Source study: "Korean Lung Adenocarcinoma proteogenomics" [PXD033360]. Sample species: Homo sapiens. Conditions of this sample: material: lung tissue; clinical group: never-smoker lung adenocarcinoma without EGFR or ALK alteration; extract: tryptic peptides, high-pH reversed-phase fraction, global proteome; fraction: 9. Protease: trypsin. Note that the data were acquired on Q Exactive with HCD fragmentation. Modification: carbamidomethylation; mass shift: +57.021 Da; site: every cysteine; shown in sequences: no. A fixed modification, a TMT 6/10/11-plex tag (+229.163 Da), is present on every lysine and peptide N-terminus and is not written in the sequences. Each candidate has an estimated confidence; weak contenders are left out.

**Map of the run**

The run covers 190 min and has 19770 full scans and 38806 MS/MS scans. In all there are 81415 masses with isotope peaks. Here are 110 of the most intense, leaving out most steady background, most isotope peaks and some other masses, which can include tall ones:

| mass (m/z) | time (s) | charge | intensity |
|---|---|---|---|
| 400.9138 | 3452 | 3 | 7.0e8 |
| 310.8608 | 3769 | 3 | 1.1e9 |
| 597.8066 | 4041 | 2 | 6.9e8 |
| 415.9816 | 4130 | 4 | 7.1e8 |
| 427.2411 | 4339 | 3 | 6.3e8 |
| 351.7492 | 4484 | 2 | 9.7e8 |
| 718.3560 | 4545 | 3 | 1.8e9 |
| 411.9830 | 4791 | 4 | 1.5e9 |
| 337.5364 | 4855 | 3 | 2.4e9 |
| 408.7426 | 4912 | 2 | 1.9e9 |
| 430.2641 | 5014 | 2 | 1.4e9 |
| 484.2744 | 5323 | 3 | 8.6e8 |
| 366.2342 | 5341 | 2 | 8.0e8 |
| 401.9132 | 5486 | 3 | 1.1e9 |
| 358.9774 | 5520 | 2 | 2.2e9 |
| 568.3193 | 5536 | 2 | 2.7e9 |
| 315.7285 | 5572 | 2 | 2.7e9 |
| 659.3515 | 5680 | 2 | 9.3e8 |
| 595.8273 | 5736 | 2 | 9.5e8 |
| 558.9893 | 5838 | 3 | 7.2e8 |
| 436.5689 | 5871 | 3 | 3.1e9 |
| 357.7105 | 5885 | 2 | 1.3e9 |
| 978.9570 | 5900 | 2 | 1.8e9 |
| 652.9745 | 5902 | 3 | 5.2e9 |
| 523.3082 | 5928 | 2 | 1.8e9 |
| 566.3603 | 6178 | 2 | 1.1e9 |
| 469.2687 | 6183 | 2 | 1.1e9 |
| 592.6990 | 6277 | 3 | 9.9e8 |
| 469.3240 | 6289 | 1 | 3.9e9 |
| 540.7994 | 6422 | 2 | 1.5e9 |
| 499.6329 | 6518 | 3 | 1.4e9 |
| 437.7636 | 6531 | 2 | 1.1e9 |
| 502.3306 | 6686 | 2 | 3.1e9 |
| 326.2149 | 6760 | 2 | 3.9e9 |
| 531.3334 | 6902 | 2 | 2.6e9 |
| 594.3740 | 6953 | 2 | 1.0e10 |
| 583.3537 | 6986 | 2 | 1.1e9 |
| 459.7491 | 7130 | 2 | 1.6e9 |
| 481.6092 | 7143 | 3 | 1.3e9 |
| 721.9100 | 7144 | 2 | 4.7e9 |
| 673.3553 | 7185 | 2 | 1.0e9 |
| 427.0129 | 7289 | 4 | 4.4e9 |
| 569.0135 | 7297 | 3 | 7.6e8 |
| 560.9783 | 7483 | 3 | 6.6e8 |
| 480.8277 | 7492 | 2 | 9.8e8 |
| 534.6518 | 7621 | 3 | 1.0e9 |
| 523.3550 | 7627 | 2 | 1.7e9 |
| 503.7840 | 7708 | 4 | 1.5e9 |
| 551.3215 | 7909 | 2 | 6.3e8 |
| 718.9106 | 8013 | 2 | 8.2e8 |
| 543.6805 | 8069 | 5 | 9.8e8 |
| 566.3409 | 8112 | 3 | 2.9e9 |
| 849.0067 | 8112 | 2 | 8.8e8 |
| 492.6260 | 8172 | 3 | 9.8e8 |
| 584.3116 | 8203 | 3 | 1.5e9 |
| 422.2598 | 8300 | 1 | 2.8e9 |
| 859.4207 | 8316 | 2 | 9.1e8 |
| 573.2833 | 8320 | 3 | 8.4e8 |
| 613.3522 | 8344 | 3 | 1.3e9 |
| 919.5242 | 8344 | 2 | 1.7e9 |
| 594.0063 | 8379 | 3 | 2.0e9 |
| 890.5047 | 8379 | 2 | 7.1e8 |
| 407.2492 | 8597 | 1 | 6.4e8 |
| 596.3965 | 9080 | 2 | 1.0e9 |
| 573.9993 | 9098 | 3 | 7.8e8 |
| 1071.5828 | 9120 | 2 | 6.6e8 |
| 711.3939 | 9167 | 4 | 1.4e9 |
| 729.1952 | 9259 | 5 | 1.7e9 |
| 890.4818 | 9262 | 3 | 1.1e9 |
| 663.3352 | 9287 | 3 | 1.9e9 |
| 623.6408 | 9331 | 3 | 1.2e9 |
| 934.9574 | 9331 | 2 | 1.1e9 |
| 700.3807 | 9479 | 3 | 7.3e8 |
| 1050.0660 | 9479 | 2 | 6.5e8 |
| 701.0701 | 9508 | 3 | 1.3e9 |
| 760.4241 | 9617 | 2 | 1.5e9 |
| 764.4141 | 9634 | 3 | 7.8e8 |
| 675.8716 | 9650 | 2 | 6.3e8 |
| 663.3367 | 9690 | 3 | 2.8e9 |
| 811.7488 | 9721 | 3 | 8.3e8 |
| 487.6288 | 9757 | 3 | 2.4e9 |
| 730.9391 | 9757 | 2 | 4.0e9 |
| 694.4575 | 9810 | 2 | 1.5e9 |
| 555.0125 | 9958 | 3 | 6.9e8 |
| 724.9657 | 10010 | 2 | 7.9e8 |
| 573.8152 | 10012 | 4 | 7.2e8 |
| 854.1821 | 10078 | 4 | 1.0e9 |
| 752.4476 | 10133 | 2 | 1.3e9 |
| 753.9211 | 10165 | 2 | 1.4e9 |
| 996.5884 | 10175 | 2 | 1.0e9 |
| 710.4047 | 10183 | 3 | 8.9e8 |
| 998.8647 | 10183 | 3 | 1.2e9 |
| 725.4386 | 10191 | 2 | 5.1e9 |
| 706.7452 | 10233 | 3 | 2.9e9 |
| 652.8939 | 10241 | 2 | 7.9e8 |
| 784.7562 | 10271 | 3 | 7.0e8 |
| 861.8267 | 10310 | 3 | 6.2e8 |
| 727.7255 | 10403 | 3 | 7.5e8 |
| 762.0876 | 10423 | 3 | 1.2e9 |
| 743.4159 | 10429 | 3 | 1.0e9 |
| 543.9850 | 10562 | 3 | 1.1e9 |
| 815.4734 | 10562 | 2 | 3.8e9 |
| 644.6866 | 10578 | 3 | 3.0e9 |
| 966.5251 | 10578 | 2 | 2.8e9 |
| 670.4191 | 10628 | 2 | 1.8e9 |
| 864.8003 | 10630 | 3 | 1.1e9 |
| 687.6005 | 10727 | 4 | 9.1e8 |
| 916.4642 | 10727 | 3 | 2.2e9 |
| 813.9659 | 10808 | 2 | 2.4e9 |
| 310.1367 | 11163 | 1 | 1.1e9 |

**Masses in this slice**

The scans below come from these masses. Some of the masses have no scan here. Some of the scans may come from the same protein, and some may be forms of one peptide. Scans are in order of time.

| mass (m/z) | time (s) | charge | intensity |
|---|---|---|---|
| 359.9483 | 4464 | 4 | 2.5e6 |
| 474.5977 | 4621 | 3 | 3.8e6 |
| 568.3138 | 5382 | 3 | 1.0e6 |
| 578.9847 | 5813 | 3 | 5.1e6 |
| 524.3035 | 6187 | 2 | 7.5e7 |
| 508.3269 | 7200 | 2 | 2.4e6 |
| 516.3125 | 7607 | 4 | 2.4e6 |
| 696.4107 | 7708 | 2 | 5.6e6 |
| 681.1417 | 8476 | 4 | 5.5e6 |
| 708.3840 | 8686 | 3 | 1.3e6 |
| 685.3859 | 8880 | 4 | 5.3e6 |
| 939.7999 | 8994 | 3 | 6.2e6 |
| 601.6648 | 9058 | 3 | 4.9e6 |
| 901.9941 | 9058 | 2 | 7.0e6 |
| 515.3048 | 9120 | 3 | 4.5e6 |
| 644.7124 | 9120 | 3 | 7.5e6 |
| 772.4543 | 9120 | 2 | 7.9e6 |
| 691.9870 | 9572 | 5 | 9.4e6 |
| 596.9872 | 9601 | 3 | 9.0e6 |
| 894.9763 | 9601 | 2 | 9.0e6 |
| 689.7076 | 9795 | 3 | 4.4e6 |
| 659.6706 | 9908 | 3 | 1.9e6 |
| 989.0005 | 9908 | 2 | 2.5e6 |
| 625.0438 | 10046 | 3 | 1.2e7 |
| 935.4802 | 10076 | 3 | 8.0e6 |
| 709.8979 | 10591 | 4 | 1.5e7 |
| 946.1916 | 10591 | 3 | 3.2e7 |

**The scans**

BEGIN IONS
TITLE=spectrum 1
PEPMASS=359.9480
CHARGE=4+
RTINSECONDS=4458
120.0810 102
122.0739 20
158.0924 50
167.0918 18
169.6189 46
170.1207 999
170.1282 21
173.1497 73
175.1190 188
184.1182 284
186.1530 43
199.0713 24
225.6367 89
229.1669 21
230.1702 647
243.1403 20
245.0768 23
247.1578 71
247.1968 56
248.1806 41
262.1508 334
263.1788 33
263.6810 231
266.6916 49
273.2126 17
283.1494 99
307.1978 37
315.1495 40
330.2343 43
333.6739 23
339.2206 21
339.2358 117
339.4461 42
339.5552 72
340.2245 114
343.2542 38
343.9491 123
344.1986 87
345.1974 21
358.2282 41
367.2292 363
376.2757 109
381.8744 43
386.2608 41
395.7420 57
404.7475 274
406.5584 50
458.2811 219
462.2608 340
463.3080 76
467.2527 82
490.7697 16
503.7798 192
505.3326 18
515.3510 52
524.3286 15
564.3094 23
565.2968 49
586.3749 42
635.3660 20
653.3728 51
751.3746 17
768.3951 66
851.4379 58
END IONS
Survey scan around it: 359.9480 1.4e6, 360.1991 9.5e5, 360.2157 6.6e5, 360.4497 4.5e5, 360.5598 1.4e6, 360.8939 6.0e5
Peptide: HM(ox)DEFKR 99%
Source protein: Laminin subunit gamma-2 (LAMC2, Q13753)
Peak identities: imm F (120.08) | y1-NH3 (158.09) | y1 (175.12) | b1++ (184.12) | cleaved tag (230.17) | y2++ (266.69) | b3++ (315.15) | a1 (339.24) | y3++ (340.22) | precursor-CH4SO++++ (343.95) | precursor-CH4SO++++ M+1 (344.20) | b1 (367.23) | y4-H2O++ (395.74) | y4++ (404.75) | y5++ (462.26) | y2-NH3 (515.35) | b3-CH4SO (565.30)

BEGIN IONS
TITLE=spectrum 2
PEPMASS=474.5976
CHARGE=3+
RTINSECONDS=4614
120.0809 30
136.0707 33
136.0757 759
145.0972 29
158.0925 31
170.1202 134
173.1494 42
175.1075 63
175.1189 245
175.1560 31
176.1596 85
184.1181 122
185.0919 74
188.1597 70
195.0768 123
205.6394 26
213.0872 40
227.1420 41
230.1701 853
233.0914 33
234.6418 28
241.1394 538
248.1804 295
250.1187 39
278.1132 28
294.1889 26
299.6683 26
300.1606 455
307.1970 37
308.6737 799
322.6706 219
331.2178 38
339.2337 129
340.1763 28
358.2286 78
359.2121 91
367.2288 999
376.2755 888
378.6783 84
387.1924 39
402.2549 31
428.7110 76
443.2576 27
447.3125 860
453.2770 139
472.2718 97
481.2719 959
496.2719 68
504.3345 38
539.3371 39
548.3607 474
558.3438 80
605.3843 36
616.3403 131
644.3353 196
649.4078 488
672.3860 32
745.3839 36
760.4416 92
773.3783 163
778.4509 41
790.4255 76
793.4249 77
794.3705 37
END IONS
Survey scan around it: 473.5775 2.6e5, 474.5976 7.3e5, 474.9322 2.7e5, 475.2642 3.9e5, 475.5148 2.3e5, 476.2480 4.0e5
Peptide: HNYETTAK 99%
Source protein: Sarcolemmal membrane-associated protein (SLMAP, Q14BN4)
Peak identities: imm Y (136.08) | b1++ (184.12) | cleaved tag (230.17) | b2++ (241.14) | internal-NY-CO (250.12) | internal-NY (278.11) | b3++ (322.67) | a1 (339.23) | b1 (367.23) | y1 (376.28) | b4-NH3++ (378.68) | b4++ (387.19) | b5-H2O++ (428.71) | y2 (447.31) | a2 (453.28) | b2 (481.27) | y3 (548.36) | a3 (616.34) | b3 (644.34) | y4 (649.41) | a4 (745.38) | y5-H2O (760.44) | b4 (773.38) | y5 (778.45)

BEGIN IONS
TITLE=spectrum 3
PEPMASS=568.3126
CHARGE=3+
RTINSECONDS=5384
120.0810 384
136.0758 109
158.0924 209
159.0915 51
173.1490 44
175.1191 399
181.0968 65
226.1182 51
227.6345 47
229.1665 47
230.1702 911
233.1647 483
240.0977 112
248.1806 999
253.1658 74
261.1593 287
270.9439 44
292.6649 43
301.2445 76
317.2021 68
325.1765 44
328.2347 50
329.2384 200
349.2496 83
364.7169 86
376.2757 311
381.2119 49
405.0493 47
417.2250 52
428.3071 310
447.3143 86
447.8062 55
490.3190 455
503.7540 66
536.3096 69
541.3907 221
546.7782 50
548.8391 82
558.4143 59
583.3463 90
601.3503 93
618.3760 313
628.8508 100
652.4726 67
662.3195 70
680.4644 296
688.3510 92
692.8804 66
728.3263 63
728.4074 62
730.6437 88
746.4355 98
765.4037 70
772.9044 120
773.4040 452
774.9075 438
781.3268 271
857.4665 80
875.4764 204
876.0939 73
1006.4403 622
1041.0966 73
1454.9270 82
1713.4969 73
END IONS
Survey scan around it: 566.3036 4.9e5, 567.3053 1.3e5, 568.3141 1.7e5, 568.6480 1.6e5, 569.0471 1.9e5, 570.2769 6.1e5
Peptide: VVLRPQSSCQSGR 99%
Source protein: Bridge-like lipid transfer protein family member 2 (BLTP2, Q14667)
Peak identities: y1-NH3 (158.09) | y1 (175.12) | cleaved tag (230.17) | a1 (301.24) | b1 (329.24) | b4++ (349.25) | b2 (428.31) | b3 (541.39) | b8++ (548.84) | b9++ (628.85) | b4-NH3 (680.46) | b10++ (692.88) | y7 (781.33) | y9 (1006.44)

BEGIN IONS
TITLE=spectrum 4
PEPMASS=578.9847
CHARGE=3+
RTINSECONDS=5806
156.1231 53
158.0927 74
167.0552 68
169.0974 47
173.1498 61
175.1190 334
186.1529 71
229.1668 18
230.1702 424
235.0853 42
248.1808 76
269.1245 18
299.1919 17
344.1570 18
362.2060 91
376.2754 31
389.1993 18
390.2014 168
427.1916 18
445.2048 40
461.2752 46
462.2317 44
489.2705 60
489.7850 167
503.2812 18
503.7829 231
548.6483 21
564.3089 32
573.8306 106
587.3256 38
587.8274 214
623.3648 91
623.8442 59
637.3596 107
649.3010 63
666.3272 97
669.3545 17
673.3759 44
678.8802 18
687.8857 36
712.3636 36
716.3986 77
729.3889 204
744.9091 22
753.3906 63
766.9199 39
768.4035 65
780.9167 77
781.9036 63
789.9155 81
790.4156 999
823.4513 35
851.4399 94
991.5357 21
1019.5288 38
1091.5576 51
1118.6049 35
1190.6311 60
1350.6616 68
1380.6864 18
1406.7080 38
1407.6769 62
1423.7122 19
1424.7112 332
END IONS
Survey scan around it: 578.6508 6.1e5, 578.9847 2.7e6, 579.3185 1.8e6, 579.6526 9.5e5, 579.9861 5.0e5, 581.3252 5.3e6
Peptide: CVCKPAVTGER 99%
Source protein: Laminin subunit gamma-2 (LAMC2, Q13753)
Peak identities: y1-NH3 (158.09) | y1 (175.12) | cleaved tag (230.17) | y3-NH3 (344.16) | a1 (362.21) | b1 (390.20) | y4-NH3 (445.20) | a2 (461.28) | y4 (462.23) | b2 (489.27) | b4++ (503.78) | b6++ (587.83) | y9++ (623.84) | b7++ (637.36) | b3 (649.30) | y10++ (673.38) | b8-H2O++ (678.88) | b8++ (687.89) | y7-NH3 (712.36) | b9++ (716.40) | y7 (729.39) | b10++ (780.92)

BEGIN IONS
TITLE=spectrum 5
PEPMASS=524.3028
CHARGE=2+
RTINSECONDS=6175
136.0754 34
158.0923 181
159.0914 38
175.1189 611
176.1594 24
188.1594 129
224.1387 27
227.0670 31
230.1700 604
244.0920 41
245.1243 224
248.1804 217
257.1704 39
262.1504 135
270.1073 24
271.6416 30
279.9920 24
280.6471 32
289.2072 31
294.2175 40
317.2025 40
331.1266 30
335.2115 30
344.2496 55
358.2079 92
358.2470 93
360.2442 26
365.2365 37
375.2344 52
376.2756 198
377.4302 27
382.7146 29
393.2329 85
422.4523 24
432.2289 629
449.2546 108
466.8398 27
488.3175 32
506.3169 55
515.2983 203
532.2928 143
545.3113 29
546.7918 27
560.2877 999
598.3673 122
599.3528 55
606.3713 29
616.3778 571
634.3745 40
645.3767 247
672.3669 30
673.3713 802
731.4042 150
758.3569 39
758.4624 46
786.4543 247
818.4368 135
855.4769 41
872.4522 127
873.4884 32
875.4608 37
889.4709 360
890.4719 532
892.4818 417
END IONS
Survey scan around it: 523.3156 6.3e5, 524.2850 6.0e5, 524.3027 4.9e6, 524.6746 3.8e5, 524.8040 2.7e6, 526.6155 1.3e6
Peptide: SDQLLSR 99%
Source protein: Laminin subunit gamma-2 (LAMC2, Q13753)
Peak identities: y1-NH3 (158.09) | y1 (175.12) | cleaved tag (230.17) | internal-DQ (244.09) | y2-NH3 (245.12) | y2 (262.15) | a1 (289.21) | b1 (317.20) | y3-NH3 (358.21) | y3 (375.23) | b2 (432.23) | y4 (488.32) | precursor-H2O++ (515.30) | a3 (532.29) | b3 (560.29) | y5-H2O (598.37) | y5-NH3 (599.35) | y5 (616.38) | a4 (645.38) | b4 (673.37) | y6 (731.40) | a5 (758.46) | b5 (786.45) | b6-H2O (855.48) | b6 (873.49)

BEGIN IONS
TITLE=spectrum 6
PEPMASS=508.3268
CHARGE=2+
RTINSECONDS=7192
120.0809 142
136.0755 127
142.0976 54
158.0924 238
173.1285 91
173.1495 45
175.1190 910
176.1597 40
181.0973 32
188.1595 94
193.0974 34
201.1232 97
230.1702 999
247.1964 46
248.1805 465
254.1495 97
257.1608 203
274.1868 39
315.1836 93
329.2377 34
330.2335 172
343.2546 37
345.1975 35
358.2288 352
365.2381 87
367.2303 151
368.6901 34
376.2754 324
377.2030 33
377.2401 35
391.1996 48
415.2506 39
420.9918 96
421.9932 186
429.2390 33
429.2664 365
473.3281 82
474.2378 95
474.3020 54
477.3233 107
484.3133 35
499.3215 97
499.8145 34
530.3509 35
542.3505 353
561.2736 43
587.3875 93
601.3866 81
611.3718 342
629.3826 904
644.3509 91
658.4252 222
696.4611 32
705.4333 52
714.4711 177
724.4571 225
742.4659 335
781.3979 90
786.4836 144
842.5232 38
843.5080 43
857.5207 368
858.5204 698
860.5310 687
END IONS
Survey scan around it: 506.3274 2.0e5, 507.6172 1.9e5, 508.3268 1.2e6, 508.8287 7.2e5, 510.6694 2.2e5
Peptide: QALSLVR 99%
Source protein: Laminin subunit gamma-2 (LAMC2, Q13753)
Peak identities: y1-NH3 (158.09) | internal-LS-CO (173.13) | y1 (175.12) | internal-LS (201.12) | cleaved tag (230.17) | y2-NH3 (257.16) | y2 (274.19) | a1 (330.23) | b1 (358.23) | b2 (429.27) | y4 (474.30) | precursor-H2O++ (499.32) | precursor-NH3++ (499.81) | b3 (542.35) | y5 (587.39) | a4 (601.39) | b4-H2O (611.37) | b4 (629.38) | y6 (658.43) | a5 (714.47) | b5-H2O (724.46) | b5 (742.47)

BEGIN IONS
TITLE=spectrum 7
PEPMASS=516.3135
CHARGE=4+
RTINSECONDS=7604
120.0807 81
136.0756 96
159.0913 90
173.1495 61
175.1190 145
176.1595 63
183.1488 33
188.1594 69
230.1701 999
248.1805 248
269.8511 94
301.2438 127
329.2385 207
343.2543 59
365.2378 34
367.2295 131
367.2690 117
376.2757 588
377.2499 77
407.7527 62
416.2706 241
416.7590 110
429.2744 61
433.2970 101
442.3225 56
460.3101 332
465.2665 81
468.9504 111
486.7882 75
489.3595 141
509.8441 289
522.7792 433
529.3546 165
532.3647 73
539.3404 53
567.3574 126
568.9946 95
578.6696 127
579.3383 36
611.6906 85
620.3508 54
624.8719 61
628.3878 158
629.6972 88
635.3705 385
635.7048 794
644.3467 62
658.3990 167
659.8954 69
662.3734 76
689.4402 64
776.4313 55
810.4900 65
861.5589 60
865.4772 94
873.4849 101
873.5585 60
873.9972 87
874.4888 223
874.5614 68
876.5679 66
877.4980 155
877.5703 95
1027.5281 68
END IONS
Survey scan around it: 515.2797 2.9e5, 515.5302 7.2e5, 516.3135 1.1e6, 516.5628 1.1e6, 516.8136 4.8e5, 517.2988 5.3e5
Peptide: VSLERDDVWKK 99%
Source protein: Protein DOP1B (DOP1B, Q9Y3R5)
Peak identities: imm W (159.09) | cleaved tag (230.17) | a1 (301.24) | b1 (329.24) | y2++ (367.27) | y1 (376.28) | b5++ (407.75) | b2 (416.27) | y3++ (460.31) | b6++ (465.27) | y7+++ (468.95) | y4++ (509.84) | b7++ (522.78) | b3 (529.35) | y5++ (567.36) | y10+++ (578.67) | y6++ (624.87) | b4 (658.40) | b7-NH3 (1027.53)

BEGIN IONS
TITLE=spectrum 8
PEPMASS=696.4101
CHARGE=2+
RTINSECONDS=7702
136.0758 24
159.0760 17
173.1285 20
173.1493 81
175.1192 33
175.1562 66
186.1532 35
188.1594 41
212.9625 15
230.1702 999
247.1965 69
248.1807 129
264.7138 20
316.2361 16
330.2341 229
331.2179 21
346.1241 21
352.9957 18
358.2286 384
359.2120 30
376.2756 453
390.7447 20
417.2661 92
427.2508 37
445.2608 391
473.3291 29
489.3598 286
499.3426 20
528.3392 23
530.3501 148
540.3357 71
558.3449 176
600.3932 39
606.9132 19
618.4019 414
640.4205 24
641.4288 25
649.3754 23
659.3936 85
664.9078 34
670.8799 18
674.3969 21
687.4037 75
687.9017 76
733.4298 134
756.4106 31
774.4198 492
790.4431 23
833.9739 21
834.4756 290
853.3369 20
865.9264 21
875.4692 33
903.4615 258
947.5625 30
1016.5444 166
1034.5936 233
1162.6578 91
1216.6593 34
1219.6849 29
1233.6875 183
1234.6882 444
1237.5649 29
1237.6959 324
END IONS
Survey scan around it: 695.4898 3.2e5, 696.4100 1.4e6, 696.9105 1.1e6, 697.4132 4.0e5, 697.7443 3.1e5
Peptide: QSITDELK 99%
Source protein: Sarcolemmal membrane-associated protein (SLMAP, Q14BN4)
Peak identities: cleaved tag (230.17) | a1 (330.23) | internal-TDE (346.12) | b1 (358.23) | y1 (376.28) | a2 (417.27) | b2-H2O (427.25) | b2 (445.26) | y2 (489.36) | a3 (530.35) | b3-H2O (540.34) | b3 (558.34) | y3-H2O (600.39) | y3 (618.40) | b4 (659.39) | precursor-H2O++ (687.40) | precursor-NH3++ (687.90) | y4 (733.43) | b5-H2O (756.41) | b5 (774.42) | y5 (834.48) | a6 (875.47) | b6 (903.46) | y6 (947.56) | b7 (1016.54) | y7 (1034.59)

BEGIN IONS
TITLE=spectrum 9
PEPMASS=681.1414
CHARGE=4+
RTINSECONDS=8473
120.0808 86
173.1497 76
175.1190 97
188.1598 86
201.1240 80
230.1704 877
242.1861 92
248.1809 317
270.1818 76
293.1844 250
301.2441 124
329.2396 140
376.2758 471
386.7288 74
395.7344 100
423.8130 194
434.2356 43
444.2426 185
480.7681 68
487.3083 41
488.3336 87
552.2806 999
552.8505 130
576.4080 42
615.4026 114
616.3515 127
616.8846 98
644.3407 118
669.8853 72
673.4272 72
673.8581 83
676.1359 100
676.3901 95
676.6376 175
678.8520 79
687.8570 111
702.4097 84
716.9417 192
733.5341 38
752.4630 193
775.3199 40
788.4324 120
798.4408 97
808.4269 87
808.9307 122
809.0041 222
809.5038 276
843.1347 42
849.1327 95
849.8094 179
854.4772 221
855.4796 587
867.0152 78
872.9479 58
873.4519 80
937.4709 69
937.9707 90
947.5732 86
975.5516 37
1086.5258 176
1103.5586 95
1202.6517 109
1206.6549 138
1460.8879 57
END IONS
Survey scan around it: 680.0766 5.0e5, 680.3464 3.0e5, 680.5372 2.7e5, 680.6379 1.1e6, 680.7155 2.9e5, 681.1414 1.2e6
Peptide: VASERDTDIASLQEELKK with an M+2 precursor 99%
Source protein: Sarcolemmal membrane-associated protein (SLMAP, Q14BN4)
Peak identities: internal-SL (201.12) | cleaved tag (230.17) | a1 (301.24) | b1 (329.24) | y1 (376.28) | b5++ (386.73) | y3++ (423.81) | b6++ (444.24) | b3 (487.31) | y4++ (488.33) | b8++ (552.28) | y5++ (552.85) | b4 (616.35) | y6++ (616.88) | b10++ (644.34) | y7++ (673.43) | precursor-H2O++++ (676.14) | precursor-NH3++++ (676.39) | precursor-NH3++++ M+1 (676.64) | b11-H2O++ (678.85) | b11++ (687.86) | y8++ (716.94) | y2 (733.53) | y9++ (752.46) | b13++ (808.43) | b13++ M+1 (808.93) | y10++ (809.00) | y10++ M+1 (809.50) | b14++ (872.95) | b14++ M+1 (873.45) | b15++ (937.47) | b15++ M+1 (937.97) | b8-NH3 (1086.53) | b8 (1103.56)

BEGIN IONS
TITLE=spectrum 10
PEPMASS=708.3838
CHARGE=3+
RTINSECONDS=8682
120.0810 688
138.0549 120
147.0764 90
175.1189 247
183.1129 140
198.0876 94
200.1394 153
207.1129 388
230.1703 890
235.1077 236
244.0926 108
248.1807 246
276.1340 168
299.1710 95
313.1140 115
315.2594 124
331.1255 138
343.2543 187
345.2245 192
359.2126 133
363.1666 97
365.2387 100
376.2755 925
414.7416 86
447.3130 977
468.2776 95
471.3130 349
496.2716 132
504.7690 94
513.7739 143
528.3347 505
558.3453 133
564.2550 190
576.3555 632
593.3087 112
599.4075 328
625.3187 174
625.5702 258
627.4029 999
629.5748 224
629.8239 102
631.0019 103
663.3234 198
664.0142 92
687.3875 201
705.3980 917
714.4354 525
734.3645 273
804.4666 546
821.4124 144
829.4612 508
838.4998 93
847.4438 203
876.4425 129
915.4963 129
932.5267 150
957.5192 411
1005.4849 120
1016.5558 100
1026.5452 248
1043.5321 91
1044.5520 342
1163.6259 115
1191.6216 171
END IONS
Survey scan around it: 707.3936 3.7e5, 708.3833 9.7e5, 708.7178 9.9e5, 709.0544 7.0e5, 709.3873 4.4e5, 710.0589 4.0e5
Peptide: LQGVSDQSFQVEEAK 99%
Source protein: Laminin subunit gamma-2 (LAMC2, Q13753)
Peak identities: imm F (120.08) | internal-SF-CO (207.11) | cleaved tag (230.17) | internal-SF (235.11) | internal-DQ (244.09) | internal-FQ (276.13) | internal-SDQ-H2O (313.11) | a1 (315.26) | internal-SDQ (331.13) | b1 (343.25) | internal-QSF (363.17) | y1 (376.28) | y2 (447.31) | b2 (471.31) | b3 (528.33) | y3-H2O (558.35) | y3 (576.36) | a4 (599.41) | b4 (627.40) | y4-H2O (687.39) | y4 (705.40) | b5 (714.44) | y5 (804.47) | b6 (829.46) | y6-NH3 (915.50) | y6 (932.53) | b7 (957.52) | a8 (1016.56) | b8-H2O (1026.55) | b8 (1044.55) | a9 (1163.63) | b9 (1191.62)

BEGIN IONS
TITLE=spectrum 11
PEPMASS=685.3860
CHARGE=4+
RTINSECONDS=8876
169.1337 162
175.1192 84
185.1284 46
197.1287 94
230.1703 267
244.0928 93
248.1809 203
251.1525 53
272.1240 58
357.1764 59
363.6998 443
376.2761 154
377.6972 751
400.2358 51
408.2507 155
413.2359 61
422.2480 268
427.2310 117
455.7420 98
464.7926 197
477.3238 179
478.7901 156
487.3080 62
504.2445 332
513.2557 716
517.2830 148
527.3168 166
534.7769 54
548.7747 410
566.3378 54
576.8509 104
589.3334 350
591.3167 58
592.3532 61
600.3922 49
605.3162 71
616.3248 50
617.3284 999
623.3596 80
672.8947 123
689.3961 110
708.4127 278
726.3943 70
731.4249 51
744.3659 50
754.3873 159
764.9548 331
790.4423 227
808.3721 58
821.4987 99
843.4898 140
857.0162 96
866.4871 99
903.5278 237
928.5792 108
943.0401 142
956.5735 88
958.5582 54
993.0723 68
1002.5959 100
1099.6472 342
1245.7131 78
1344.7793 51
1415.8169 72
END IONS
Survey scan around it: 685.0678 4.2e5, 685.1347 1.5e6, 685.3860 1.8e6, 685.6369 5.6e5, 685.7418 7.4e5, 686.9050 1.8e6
Peptide: CGGLHVGDAILAVNGVNLRDTK with an M+1 precursor 99%
Source protein: Golgi-associated PDZ and coiled-coil motif-containing protein (GOPC, Q9HD26)
Peak identities: internal-AI (185.13) | cleaved tag (230.17) | internal-GDA (244.09) | internal-LH (251.15) | internal-VGD (272.12) | internal-GDAI (357.18) | y1 (376.28) | b5++ (377.70) | b6++ (427.23) | b7++ (455.74) | y2 (477.32) | b3 (504.24) | b8++ (513.26) | b9++ (548.77) | y8++ (566.34) | a4 (589.33) | y3 (592.35) | b10++ (605.32) | b4 (617.33) | y9++ (623.36) | y10++ (672.89) | y11++ (708.41) | a5 (726.39) | y4-NH3 (731.42) | b5 (754.39) | y12++ (764.95) | y13++ (821.50) | y14++ (857.02) | y16++ (943.04) | y6-NH3 (958.56) | y9 (1245.71) | y10 (1344.78) | y11 (1415.82)

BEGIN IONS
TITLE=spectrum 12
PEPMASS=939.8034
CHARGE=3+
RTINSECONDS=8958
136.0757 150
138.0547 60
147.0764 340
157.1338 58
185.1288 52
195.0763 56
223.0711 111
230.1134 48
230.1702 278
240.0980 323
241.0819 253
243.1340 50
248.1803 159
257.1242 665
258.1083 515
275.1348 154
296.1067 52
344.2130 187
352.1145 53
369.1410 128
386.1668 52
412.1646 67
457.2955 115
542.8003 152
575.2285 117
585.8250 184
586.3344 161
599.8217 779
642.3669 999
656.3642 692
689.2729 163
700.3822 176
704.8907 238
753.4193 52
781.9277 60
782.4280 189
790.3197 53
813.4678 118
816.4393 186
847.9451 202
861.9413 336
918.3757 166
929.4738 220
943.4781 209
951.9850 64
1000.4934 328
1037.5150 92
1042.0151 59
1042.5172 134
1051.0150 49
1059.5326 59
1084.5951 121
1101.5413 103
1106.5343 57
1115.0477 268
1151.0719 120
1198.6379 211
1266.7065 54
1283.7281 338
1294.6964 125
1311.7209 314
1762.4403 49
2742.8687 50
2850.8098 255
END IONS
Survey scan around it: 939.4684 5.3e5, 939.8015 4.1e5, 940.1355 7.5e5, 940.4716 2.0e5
Peptide: NLENIRDNLPPGCYNTQALEQQ with an M+1 precursor 99%
Source protein: Laminin subunit gamma-2 (LAMC2, Q13753)
Peak identities: imm Y (136.08) | y1 (147.08) | internal-AL-CO (157.13) | internal-AL (185.13) | internal-TQ (230.11) | cleaved tag (230.17) | internal-LE (243.13) | y2-H2O (257.12) | y2-NH3 (258.11) | y2 (275.13) | b1 (344.21) | y3-H2O (386.17) | internal-PPGC (412.16) | b2 (457.30) | b7++ (542.80) | internal-PPGCY (575.23) | b3 (586.33) | b8++ (599.82) | b9++ (656.36) | internal-PPGCYN (689.27) | b4 (700.38) | b10++ (704.89) | b11++ (753.42) | b12++ (781.93) | b12++ M+1 (782.43) | b5 (813.47) | b13++ (861.94) | b14++ (943.48) | b15++ (1000.49) | b16-H2O++ (1042.02) | b16-H2O++ M+1 (1042.52) | b16++ (1051.02) | b7 (1084.60) | b17-NH3++ (1106.53) | b17++ (1115.05) | b8 (1198.64) | a9 (1283.73) | b9-NH3 (1294.70) | b9 (1311.72)

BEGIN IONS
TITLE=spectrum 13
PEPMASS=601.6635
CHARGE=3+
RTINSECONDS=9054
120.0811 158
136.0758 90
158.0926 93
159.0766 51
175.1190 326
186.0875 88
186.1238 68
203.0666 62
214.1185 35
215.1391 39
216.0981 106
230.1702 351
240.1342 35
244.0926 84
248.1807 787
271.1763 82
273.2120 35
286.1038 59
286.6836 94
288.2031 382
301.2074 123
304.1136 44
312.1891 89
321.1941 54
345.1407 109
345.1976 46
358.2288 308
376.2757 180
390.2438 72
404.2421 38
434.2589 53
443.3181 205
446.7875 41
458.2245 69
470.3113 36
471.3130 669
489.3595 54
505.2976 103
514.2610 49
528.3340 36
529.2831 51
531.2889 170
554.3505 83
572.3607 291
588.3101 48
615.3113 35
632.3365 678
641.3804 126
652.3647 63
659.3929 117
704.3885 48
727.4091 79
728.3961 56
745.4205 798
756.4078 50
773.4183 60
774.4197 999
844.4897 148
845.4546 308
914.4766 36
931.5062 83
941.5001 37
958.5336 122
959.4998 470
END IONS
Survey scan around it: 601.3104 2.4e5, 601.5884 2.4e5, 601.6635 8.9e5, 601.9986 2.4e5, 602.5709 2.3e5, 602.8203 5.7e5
Peptide: AGITSDANVLTNELR 99%
Source protein: Proteasome subunit alpha type-4 (PSMA4, P25789)
Peak identities: y1-NH3 (158.09) | y1 (175.12) | internal-AN (186.09) | internal-NV-CO (186.12) | internal-SD (203.07) | internal-NV (214.12) | internal-IT (215.14) | internal-TN (216.10) | cleaved tag (230.17) | internal-NE (244.09) | y2-NH3 (271.18) | a1 (273.21) | internal-TSD-H2O (286.10) | y2 (288.20) | b1 (301.21) | internal-TSD (304.11) | internal-TNE (345.14) | b2 (358.23) | a3 (443.32) | internal-LTNE (458.22) | b3 (471.31) | y4-NH3 (514.26) | y4 (531.29) | b4-H2O (554.35) | b4 (572.36) | y5-NH3 (615.31) | y5 (632.34) | b5-H2O (641.38) | b5 (659.39) | y6-H2O (727.41) | y6-NH3 (728.40) | y6 (745.42) | b6-H2O (756.41) | b6 (774.42) | y7 (844.49) | b7 (845.45) | a8 (931.51) | y8 (958.53) | b8 (959.50)

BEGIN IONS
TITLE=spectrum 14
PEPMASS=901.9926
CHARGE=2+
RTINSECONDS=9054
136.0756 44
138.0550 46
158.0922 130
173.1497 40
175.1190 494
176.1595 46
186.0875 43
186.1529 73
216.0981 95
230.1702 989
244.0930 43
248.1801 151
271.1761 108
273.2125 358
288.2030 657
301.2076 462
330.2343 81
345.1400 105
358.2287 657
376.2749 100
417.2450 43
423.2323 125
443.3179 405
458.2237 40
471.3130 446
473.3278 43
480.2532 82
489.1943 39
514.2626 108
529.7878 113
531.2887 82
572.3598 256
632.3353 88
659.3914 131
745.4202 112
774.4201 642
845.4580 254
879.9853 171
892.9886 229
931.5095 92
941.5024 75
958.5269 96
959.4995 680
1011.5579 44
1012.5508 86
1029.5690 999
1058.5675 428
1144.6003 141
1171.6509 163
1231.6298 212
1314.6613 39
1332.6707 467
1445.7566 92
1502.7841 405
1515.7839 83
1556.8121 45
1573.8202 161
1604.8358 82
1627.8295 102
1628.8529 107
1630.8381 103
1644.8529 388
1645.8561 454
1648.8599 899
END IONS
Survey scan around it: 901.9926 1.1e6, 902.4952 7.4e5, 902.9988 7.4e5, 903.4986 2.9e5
Same neutral mass as scan 13, in a different charge state and at about the same time. Recurring here: that scan's b7, b8, y1, y2, y4, y5, y6 and y8.
Peptide: AGITSDANVLTNELR 99%
Source protein: Proteasome subunit alpha type-4 (PSMA4, P25789)
Peak identities: y1-NH3 (158.09) | y1 (175.12) | internal-AN (186.09) | internal-TN (216.10) | cleaved tag (230.17) | internal-NE (244.09) | y2-NH3 (271.18) | a1 (273.21) | y2 (288.20) | b1 (301.21) | a2 (330.23) | internal-TNE (345.14) | b2 (358.23) | y3 (417.25) | a3 (443.32) | internal-LTNE (458.22) | b3 (471.31) | y4-NH3 (514.26) | y4 (531.29) | b4 (572.36) | y5 (632.34) | b5 (659.39) | y6 (745.42) | b6 (774.42) | b7 (845.46) | precursor-H2O++ (892.99) | a8 (931.51) | y8 (958.53) | b8 (959.50) | y9-H2O (1011.56) | y9-NH3 (1012.55) | y9 (1029.57) | b9 (1058.57) | y10 (1144.60) | b10 (1171.65) | y11 (1231.63) | y12-H2O (1314.66) | y12 (1332.67) | y13 (1445.76) | y14 (1502.78) | b13 (1515.78)

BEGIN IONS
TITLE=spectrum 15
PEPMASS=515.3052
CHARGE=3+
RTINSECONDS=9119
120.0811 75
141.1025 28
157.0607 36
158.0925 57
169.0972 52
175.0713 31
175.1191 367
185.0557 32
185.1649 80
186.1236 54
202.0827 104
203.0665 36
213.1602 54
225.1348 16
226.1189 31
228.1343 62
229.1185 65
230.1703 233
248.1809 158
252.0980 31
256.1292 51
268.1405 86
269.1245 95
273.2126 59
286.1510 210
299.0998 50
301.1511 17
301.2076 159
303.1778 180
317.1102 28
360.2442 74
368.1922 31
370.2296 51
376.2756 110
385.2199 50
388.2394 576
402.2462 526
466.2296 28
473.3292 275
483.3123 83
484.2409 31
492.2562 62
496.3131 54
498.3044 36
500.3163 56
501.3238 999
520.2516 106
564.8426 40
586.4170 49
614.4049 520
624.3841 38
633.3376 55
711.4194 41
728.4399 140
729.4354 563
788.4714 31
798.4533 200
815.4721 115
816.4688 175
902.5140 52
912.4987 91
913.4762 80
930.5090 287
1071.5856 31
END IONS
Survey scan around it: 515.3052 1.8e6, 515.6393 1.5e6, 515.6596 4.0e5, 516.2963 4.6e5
Peptide: ASLLDSNVLVQR 99%
Source protein: Protein DOP1B (DOP1B, Q9Y3R5)
Peak identities: y1-NH3 (158.09) | internal-DS-CO (175.07) | y1 (175.12) | internal-DS-H2O (185.06) | internal-VL-CO (185.16) | internal-SN (202.08) | internal-DS (203.07) | internal-VL (213.16) | internal-VQ (228.13) | internal-LD (229.12) | cleaved tag (230.17) | a1 (273.21) | y2-NH3 (286.15) | internal-DSN-H2O (299.10) | internal-SNV (301.15) | b1 (301.21) | y2 (303.18) | internal-DSN (317.11) | a2 (360.24) | b2-H2O (370.23) | y3-NH3 (385.22) | b2 (388.24) | y3 (402.25) | a3 (473.33) | b3-H2O (483.31) | y4-NH3 (498.30) | b3 (501.32) | a4 (586.42) | b4 (614.40) | b5-H2O (711.42) | y6 (728.44) | b5 (729.44) | a6 (788.47) | b6-H2O (798.45) | y7 (815.47) | b6 (816.47) | a7 (902.51) | b7-H2O (912.50) | b7-NH3 (913.48) | b7 (930.51)

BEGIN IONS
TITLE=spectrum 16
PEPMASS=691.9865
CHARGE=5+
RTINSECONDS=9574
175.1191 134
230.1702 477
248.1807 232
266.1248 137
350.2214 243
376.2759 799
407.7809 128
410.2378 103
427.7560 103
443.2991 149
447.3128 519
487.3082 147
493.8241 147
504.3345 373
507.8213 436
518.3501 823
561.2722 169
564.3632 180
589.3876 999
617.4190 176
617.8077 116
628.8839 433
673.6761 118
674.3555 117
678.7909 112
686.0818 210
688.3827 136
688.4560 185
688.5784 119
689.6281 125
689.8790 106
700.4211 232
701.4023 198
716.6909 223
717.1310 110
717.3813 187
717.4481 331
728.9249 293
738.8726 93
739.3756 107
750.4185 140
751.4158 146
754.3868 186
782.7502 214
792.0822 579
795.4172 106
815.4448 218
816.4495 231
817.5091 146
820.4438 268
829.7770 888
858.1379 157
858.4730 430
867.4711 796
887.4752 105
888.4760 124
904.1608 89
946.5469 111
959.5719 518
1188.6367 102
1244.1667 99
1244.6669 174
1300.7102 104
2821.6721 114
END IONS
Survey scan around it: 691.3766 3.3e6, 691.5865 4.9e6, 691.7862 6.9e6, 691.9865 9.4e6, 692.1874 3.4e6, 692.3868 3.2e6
Peptide: DSEITSTRDELLSARDEILLLHQAAAK with an M+2 precursor 99%
Source protein: Sarcolemmal membrane-associated protein (SLMAP, Q14BN4)
Peak identities: cleaved tag (230.17) | internal-HQ (266.12) | y1 (376.28) | y6++ (427.76) | y2 (447.31) | y3 (518.35) | b3 (561.27) | y4 (589.39) | b9++ (617.81) | b16+++ (673.68) | b4 (674.36) | y5-NH3 (700.42) | b17+++ (716.69) | y5 (717.45) | b11++ (738.87) | b11++ M+1 (739.38) | b18+++ (754.39) | b19+++ (792.08) | b12++ (795.42) | b20+++ (829.78) | b21+++ (867.47) | b20++ (1244.17) | b20++ M+1 (1244.67) | b21++ (1300.71)

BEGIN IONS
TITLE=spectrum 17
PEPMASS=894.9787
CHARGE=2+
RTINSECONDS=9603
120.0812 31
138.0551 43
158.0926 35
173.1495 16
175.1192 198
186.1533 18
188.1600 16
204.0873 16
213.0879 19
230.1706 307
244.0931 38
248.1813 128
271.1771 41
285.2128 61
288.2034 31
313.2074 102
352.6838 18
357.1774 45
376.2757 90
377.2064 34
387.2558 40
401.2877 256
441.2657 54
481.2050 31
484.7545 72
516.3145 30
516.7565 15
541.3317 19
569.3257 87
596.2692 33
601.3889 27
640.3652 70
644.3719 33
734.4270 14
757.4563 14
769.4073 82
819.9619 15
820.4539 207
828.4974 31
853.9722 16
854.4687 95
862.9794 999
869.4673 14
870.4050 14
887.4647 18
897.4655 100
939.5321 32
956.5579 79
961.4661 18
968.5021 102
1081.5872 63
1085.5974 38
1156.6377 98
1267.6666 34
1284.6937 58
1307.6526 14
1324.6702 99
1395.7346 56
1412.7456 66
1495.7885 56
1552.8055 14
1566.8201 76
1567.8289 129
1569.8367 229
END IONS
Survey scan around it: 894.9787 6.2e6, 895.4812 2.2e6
Peptide: M(ox)QQAEQALQDILR 99%
Source protein: Laminin subunit gamma-2 (LAMC2, Q13753)
Peak identities: y1-NH3 (158.09) | y1 (175.12) | cleaved tag (230.17) | y2-NH3 (271.18) | y2 (288.20) | internal-LQD (357.18) | b1 (377.21) | y3 (401.29) | b2-CH4SO (441.27) | y4 (516.31) | b3-CH4SO (569.33) | b4-CH4SO (640.37) | y5 (644.37) | y6 (757.46) | b5-CH4SO (769.41) | y7 (828.50) | precursor-CH4SO++ (862.98) | b6-CH4SO (897.47) | y8-NH3 (939.53) | y8 (956.56) | b6 (961.47) | b7-CH4SO (968.50) | b8-CH4SO (1081.59) | y9 (1085.60) | y10 (1156.64) | y11-NH3 (1267.67) | y11 (1284.69) | b10-CH4SO (1324.67) | y12-NH3 (1395.73) | y12 (1412.75)

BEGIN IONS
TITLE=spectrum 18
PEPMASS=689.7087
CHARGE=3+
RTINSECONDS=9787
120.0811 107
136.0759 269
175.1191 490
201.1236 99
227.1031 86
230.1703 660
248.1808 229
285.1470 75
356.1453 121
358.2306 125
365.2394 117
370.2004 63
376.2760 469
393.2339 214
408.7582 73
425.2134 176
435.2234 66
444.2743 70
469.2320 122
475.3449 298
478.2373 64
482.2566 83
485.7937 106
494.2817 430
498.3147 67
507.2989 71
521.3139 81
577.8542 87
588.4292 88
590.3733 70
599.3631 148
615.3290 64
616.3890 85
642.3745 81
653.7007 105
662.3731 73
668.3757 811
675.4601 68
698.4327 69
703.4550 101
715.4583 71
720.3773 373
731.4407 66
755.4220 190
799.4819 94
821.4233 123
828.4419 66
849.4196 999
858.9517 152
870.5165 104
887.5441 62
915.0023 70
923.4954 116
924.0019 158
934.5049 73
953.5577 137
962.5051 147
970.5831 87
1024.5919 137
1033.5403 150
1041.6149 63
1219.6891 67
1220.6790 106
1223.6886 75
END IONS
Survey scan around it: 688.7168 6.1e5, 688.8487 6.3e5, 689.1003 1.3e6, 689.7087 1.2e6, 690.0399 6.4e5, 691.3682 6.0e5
Peptide: YTPEEIAM(ox)ATVTALRR 99%
Source protein: Fructose-bisphosphate aldolase C (ALDOC, P09972)
Peak identities: imm Y (136.08) | y1 (175.12) | internal-TV (201.12) | internal-PE (227.10) | cleaved tag (230.17) | internal-PEE (356.15) | y6++ (358.23) | a1 (365.24) | b1 (393.23) | y7++ (408.76) | y8++ (444.27) | internal-PEEI (469.23) | b2 (494.28) | y4-NH3 (498.31) | y5-NH3 (599.36) | y5 (616.39) | precursor-CH4SO+++ (668.38) | y6-NH3 (698.43) | y6 (715.46) | b4 (720.38) | y7-NH3 (799.48) | a5 (821.42) | b5 (849.42) | y8-NH3 (870.52) | y8 (887.54) | a6 (934.50) | b6 (962.51) | y9-CH4SO (970.58) | b7 (1033.54) | y10-CH4SO (1041.61)

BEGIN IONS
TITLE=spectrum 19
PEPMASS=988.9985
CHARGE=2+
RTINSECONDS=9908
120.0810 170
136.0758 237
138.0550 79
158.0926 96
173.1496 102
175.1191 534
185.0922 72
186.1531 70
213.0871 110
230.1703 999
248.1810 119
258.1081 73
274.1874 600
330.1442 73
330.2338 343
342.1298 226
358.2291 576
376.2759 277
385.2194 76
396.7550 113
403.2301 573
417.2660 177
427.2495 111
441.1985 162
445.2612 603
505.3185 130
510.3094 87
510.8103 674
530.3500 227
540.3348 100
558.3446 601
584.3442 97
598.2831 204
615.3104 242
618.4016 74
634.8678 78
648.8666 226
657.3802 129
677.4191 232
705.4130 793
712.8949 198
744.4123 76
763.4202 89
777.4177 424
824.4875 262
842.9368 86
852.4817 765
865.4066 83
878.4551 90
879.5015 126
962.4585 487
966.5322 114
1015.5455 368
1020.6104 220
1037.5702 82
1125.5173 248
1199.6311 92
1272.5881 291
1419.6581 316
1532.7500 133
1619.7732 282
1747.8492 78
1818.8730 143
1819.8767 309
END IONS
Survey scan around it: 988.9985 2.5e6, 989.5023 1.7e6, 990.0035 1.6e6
Peptide: QSLFFYPSYPDEVR 99%
Source protein: Arylsulfatase A (ARSA, P15289)
Peak identities: imm F (120.08) | imm Y (136.08) | y1-NH3 (158.09) | y1 (175.12) | internal-PS (185.09) | internal-PD (213.09) | cleaved tag (230.17) | y2 (274.19) | a1 (330.23) | internal-PDE (342.13) | b1 (358.23) | y3-H2O (385.22) | y3 (403.23) | a2 (417.27) | b2-H2O (427.25) | internal-PDEV (441.20) | b2 (445.26) | a3 (530.35) | b3-H2O (540.33) | b3 (558.34) | y5-NH3 (598.28) | y5 (615.31) | a4 (677.42) | b4 (705.41) | a5 (824.49) | b5 (852.48) | y7 (865.41) | y8 (962.46) | b6 (1015.55) | y9 (1125.52) | b8 (1199.63) | y10 (1272.59) | y11 (1419.66) | y12 (1532.75) | y13 (1619.77)

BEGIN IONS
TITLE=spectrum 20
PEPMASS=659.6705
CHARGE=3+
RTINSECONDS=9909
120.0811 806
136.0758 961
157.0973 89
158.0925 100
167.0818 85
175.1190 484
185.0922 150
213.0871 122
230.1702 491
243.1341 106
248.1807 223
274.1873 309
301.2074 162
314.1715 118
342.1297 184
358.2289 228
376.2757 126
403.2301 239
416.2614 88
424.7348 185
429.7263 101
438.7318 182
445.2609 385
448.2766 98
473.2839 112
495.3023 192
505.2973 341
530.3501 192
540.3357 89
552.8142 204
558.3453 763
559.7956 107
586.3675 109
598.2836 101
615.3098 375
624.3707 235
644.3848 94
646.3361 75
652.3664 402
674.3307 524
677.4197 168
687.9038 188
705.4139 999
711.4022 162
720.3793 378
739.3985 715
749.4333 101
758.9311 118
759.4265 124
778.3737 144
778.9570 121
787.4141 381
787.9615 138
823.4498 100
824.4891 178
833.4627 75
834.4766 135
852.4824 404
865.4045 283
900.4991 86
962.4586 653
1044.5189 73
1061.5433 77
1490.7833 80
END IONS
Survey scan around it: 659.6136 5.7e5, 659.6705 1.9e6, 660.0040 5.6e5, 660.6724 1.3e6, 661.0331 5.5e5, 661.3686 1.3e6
Same neutral mass as scan 19, in a different charge state and at about the same time. The peaks in common include scan 19's b4, b5, y1, y2, y3, y5, y7 and y8.
Peptide: QSLFFYPSYPDEVR 99%
Source protein: Arylsulfatase A (ARSA, P15289)
Peak identities: imm F (120.08) | imm Y (136.08) | internal-PS-CO (157.10) | y1-NH3 (158.09) | internal-PS-H2O (167.08) | y1 (175.12) | internal-PS (185.09) | internal-PD (213.09) | cleaved tag (230.17) | y2 (274.19) | internal-PDE (342.13) | b1 (358.23) | y3 (403.23) | b2 (445.26) | a3 (530.35) | b3-H2O (540.34) | b3 (558.35) | y5-NH3 (598.28) | y5 (615.31) | a4 (677.42) | b4 (705.41) | y6 (778.37) | a5 (824.49) | b5-H2O (834.48) | b5 (852.48) | y7 (865.40) | y8 (962.46)

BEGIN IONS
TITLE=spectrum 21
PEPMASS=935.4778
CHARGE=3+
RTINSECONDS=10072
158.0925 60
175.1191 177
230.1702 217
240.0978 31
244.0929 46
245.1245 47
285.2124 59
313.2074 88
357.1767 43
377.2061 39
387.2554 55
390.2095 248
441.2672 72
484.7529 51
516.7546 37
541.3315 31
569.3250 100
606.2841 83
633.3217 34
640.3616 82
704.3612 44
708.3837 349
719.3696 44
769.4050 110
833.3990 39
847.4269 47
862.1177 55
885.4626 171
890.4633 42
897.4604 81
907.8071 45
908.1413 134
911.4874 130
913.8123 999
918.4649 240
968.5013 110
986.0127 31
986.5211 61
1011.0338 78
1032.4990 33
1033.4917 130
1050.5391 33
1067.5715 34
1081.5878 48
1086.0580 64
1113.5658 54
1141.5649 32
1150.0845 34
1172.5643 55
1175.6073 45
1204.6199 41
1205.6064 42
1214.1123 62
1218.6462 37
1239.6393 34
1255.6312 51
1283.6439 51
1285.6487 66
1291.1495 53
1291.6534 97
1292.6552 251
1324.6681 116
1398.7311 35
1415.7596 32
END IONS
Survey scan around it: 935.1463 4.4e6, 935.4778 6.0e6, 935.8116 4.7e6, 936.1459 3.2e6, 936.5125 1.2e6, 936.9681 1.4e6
Peptide: M(ox)QQAEQALQDILRDAQISEGASR with an M+1 precursor 99%
Source protein: Laminin subunit gamma-2 (LAMC2, Q13753)
Peak identities: y1-NH3 (158.09) | y1 (175.12) | cleaved tag (230.17) | y2-NH3 (245.12) | internal-LQD (357.18) | b1 (377.21) | y4 (390.21) | b2-CH4SO (441.27) | b3-CH4SO (569.33) | y6 (606.28) | b3 (633.32) | b4-CH4SO (640.36) | b4 (704.36) | y13++ (708.38) | y7 (719.37) | b5-CH4SO (769.41) | b5 (833.40) | y8 (847.43) | b6-CH4SO (897.46) | precursor-CH4SO+++ (913.81) | y9 (918.46) | b7-CH4SO (968.50) | y18++ (986.01) | y18++ M+1 (986.52) | b7 (1032.50) | y10 (1033.49) | y19++ (1050.54) | b8-CH4SO (1081.59) | y20++ (1086.06) | y21-NH3++ (1141.56) | y21++ (1150.08) | y11-NH3 (1172.56) | y22-NH3++ (1205.61) | y22++ (1214.11) | b9-H2O (1255.63) | y12-NH3 (1285.65) | b10-CH4SO (1324.67) | y13-NH3 (1398.73) | y13 (1415.76)

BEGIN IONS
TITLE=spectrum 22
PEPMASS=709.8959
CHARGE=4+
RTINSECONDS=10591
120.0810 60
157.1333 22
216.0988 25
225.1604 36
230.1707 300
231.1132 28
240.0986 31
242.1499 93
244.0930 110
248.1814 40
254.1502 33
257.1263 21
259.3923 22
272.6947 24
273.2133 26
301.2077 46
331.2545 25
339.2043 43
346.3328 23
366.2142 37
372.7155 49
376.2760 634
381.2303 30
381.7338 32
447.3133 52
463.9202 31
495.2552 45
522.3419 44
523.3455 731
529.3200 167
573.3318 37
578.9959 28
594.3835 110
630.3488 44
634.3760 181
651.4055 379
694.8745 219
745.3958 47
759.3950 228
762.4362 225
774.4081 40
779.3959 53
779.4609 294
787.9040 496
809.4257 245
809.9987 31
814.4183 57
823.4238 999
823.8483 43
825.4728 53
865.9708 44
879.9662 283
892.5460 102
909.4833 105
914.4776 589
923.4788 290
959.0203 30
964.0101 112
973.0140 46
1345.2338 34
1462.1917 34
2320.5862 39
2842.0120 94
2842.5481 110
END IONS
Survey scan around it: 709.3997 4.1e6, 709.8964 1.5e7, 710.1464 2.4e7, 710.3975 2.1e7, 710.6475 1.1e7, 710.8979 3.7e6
Peptide: AIDALREFNEEGALSVLQQFK 99%
Source protein: Heterogeneous nuclear ribonucleoprotein R (HNRNPR, O43390)
Peak identities: imm F (120.08) | internal-NE-CO (216.10) | cleaved tag (230.17) | internal-LQ (242.15) | internal-NE (244.09) | internal-QQ (257.13) | a1 (273.21) | b1 (301.21) | y1 (376.28) | y2 (523.35) | b3 (529.32) | b8++ (573.33) | b9++ (630.35) | y3-NH3 (634.38) | y3 (651.41) | b10++ (694.87) | b11++ (759.40) | y4-NH3 (762.44) | b12-NH3++ (779.40) | y4 (779.46) | b12++ (787.90) | b13-H2O++ (814.42) | b13++ (823.42) | b14++ (879.97) | y5 (892.55) | b15-H2O++ (914.48) | b15++ (923.48) | b16-H2O++ (964.01) | b16++ (973.01)

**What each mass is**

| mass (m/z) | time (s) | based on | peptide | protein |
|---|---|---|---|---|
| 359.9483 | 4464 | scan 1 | HM(ox)DEFKR | LAMC2 |
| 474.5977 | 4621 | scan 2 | HNYETTAK | SLMAP |
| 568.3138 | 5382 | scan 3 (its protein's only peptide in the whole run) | VVLRPQSSCQSGR | BLTP2 (rests on one peptide) |
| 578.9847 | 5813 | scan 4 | CVCKPAVTGER | LAMC2 |
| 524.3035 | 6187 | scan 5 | SDQLLSR | LAMC2 |
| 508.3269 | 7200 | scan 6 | QALSLVR | LAMC2 |
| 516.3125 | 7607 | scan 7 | VSLERDDVWKK | DOP1B |
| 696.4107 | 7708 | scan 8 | QSITDELK | SLMAP |
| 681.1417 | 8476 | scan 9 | VASERDTDIASLQEELKK with an M+2 precursor | SLMAP |
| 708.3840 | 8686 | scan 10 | LQGVSDQSFQVEEAK | LAMC2 |
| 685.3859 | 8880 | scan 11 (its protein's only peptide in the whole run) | CGGLHVGDAILAVNGVNLRDTK with an M+1 precursor | GOPC (rests on one peptide) |
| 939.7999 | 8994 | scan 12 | NLENIRDNLPPGCYNTQALEQQ with an M+1 precursor | LAMC2 |
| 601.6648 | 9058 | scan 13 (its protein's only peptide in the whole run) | AGITSDANVLTNELR | PSMA4 (rests on one peptide) |
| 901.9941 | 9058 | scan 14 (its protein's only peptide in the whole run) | AGITSDANVLTNELR | PSMA4 (rests on one peptide) |
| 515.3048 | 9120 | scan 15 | ASLLDSNVLVQR | DOP1B |
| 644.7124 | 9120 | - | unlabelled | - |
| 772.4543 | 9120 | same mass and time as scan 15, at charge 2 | ASLLDSNVLVQR | DOP1B |
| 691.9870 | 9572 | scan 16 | DSEITSTRDELLSARDEILLLHQAAAK with an M+2 precursor | SLMAP |
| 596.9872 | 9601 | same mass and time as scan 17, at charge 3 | M(ox)QQAEQALQDILR | LAMC2 |
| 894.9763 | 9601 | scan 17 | M(ox)QQAEQALQDILR | LAMC2 |
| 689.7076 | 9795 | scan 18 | YTPEEIAM(ox)ATVTALRR | ALDOC |
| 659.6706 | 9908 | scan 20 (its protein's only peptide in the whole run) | QSLFFYPSYPDEVR | ARSA (rests on one peptide) |
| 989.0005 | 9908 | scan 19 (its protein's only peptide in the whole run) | QSLFFYPSYPDEVR | ARSA (rests on one peptide) |
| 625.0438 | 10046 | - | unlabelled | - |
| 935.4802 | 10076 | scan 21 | M(ox)QQAEQALQDILRDAQISEGASR with an M+1 precursor | LAMC2 |
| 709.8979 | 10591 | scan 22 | AIDALREFNEEGALSVLQQFK | HNRNPR |
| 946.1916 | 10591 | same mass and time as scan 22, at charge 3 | AIDALREFNEEGALSVLQQFK | HNRNPR |

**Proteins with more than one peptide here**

- Scans 1, 4, 5, 6, 10, 12, 17 and 21: 8 peptides of Laminin subunit gamma-2 (LAMC2, Q13753). These scans cover residues 155-165, 653-675, 788-794, 858-872, 888-894, 920-926 and 1172-1193 of its 1193 residues.
- Scans 2, 8, 9 and 16: 4 peptides of Sarcolemmal membrane-associated protein (SLMAP, Q14BN4). These scans cover residues 248-255, 567-611 and 776-783 of its 828 residues.
- Scans 7 and 15: 2 peptides of Protein DOP1B (DOP1B, Q9Y3R5). These scans cover residues 233-244 and 609-619 of its 2298 residues.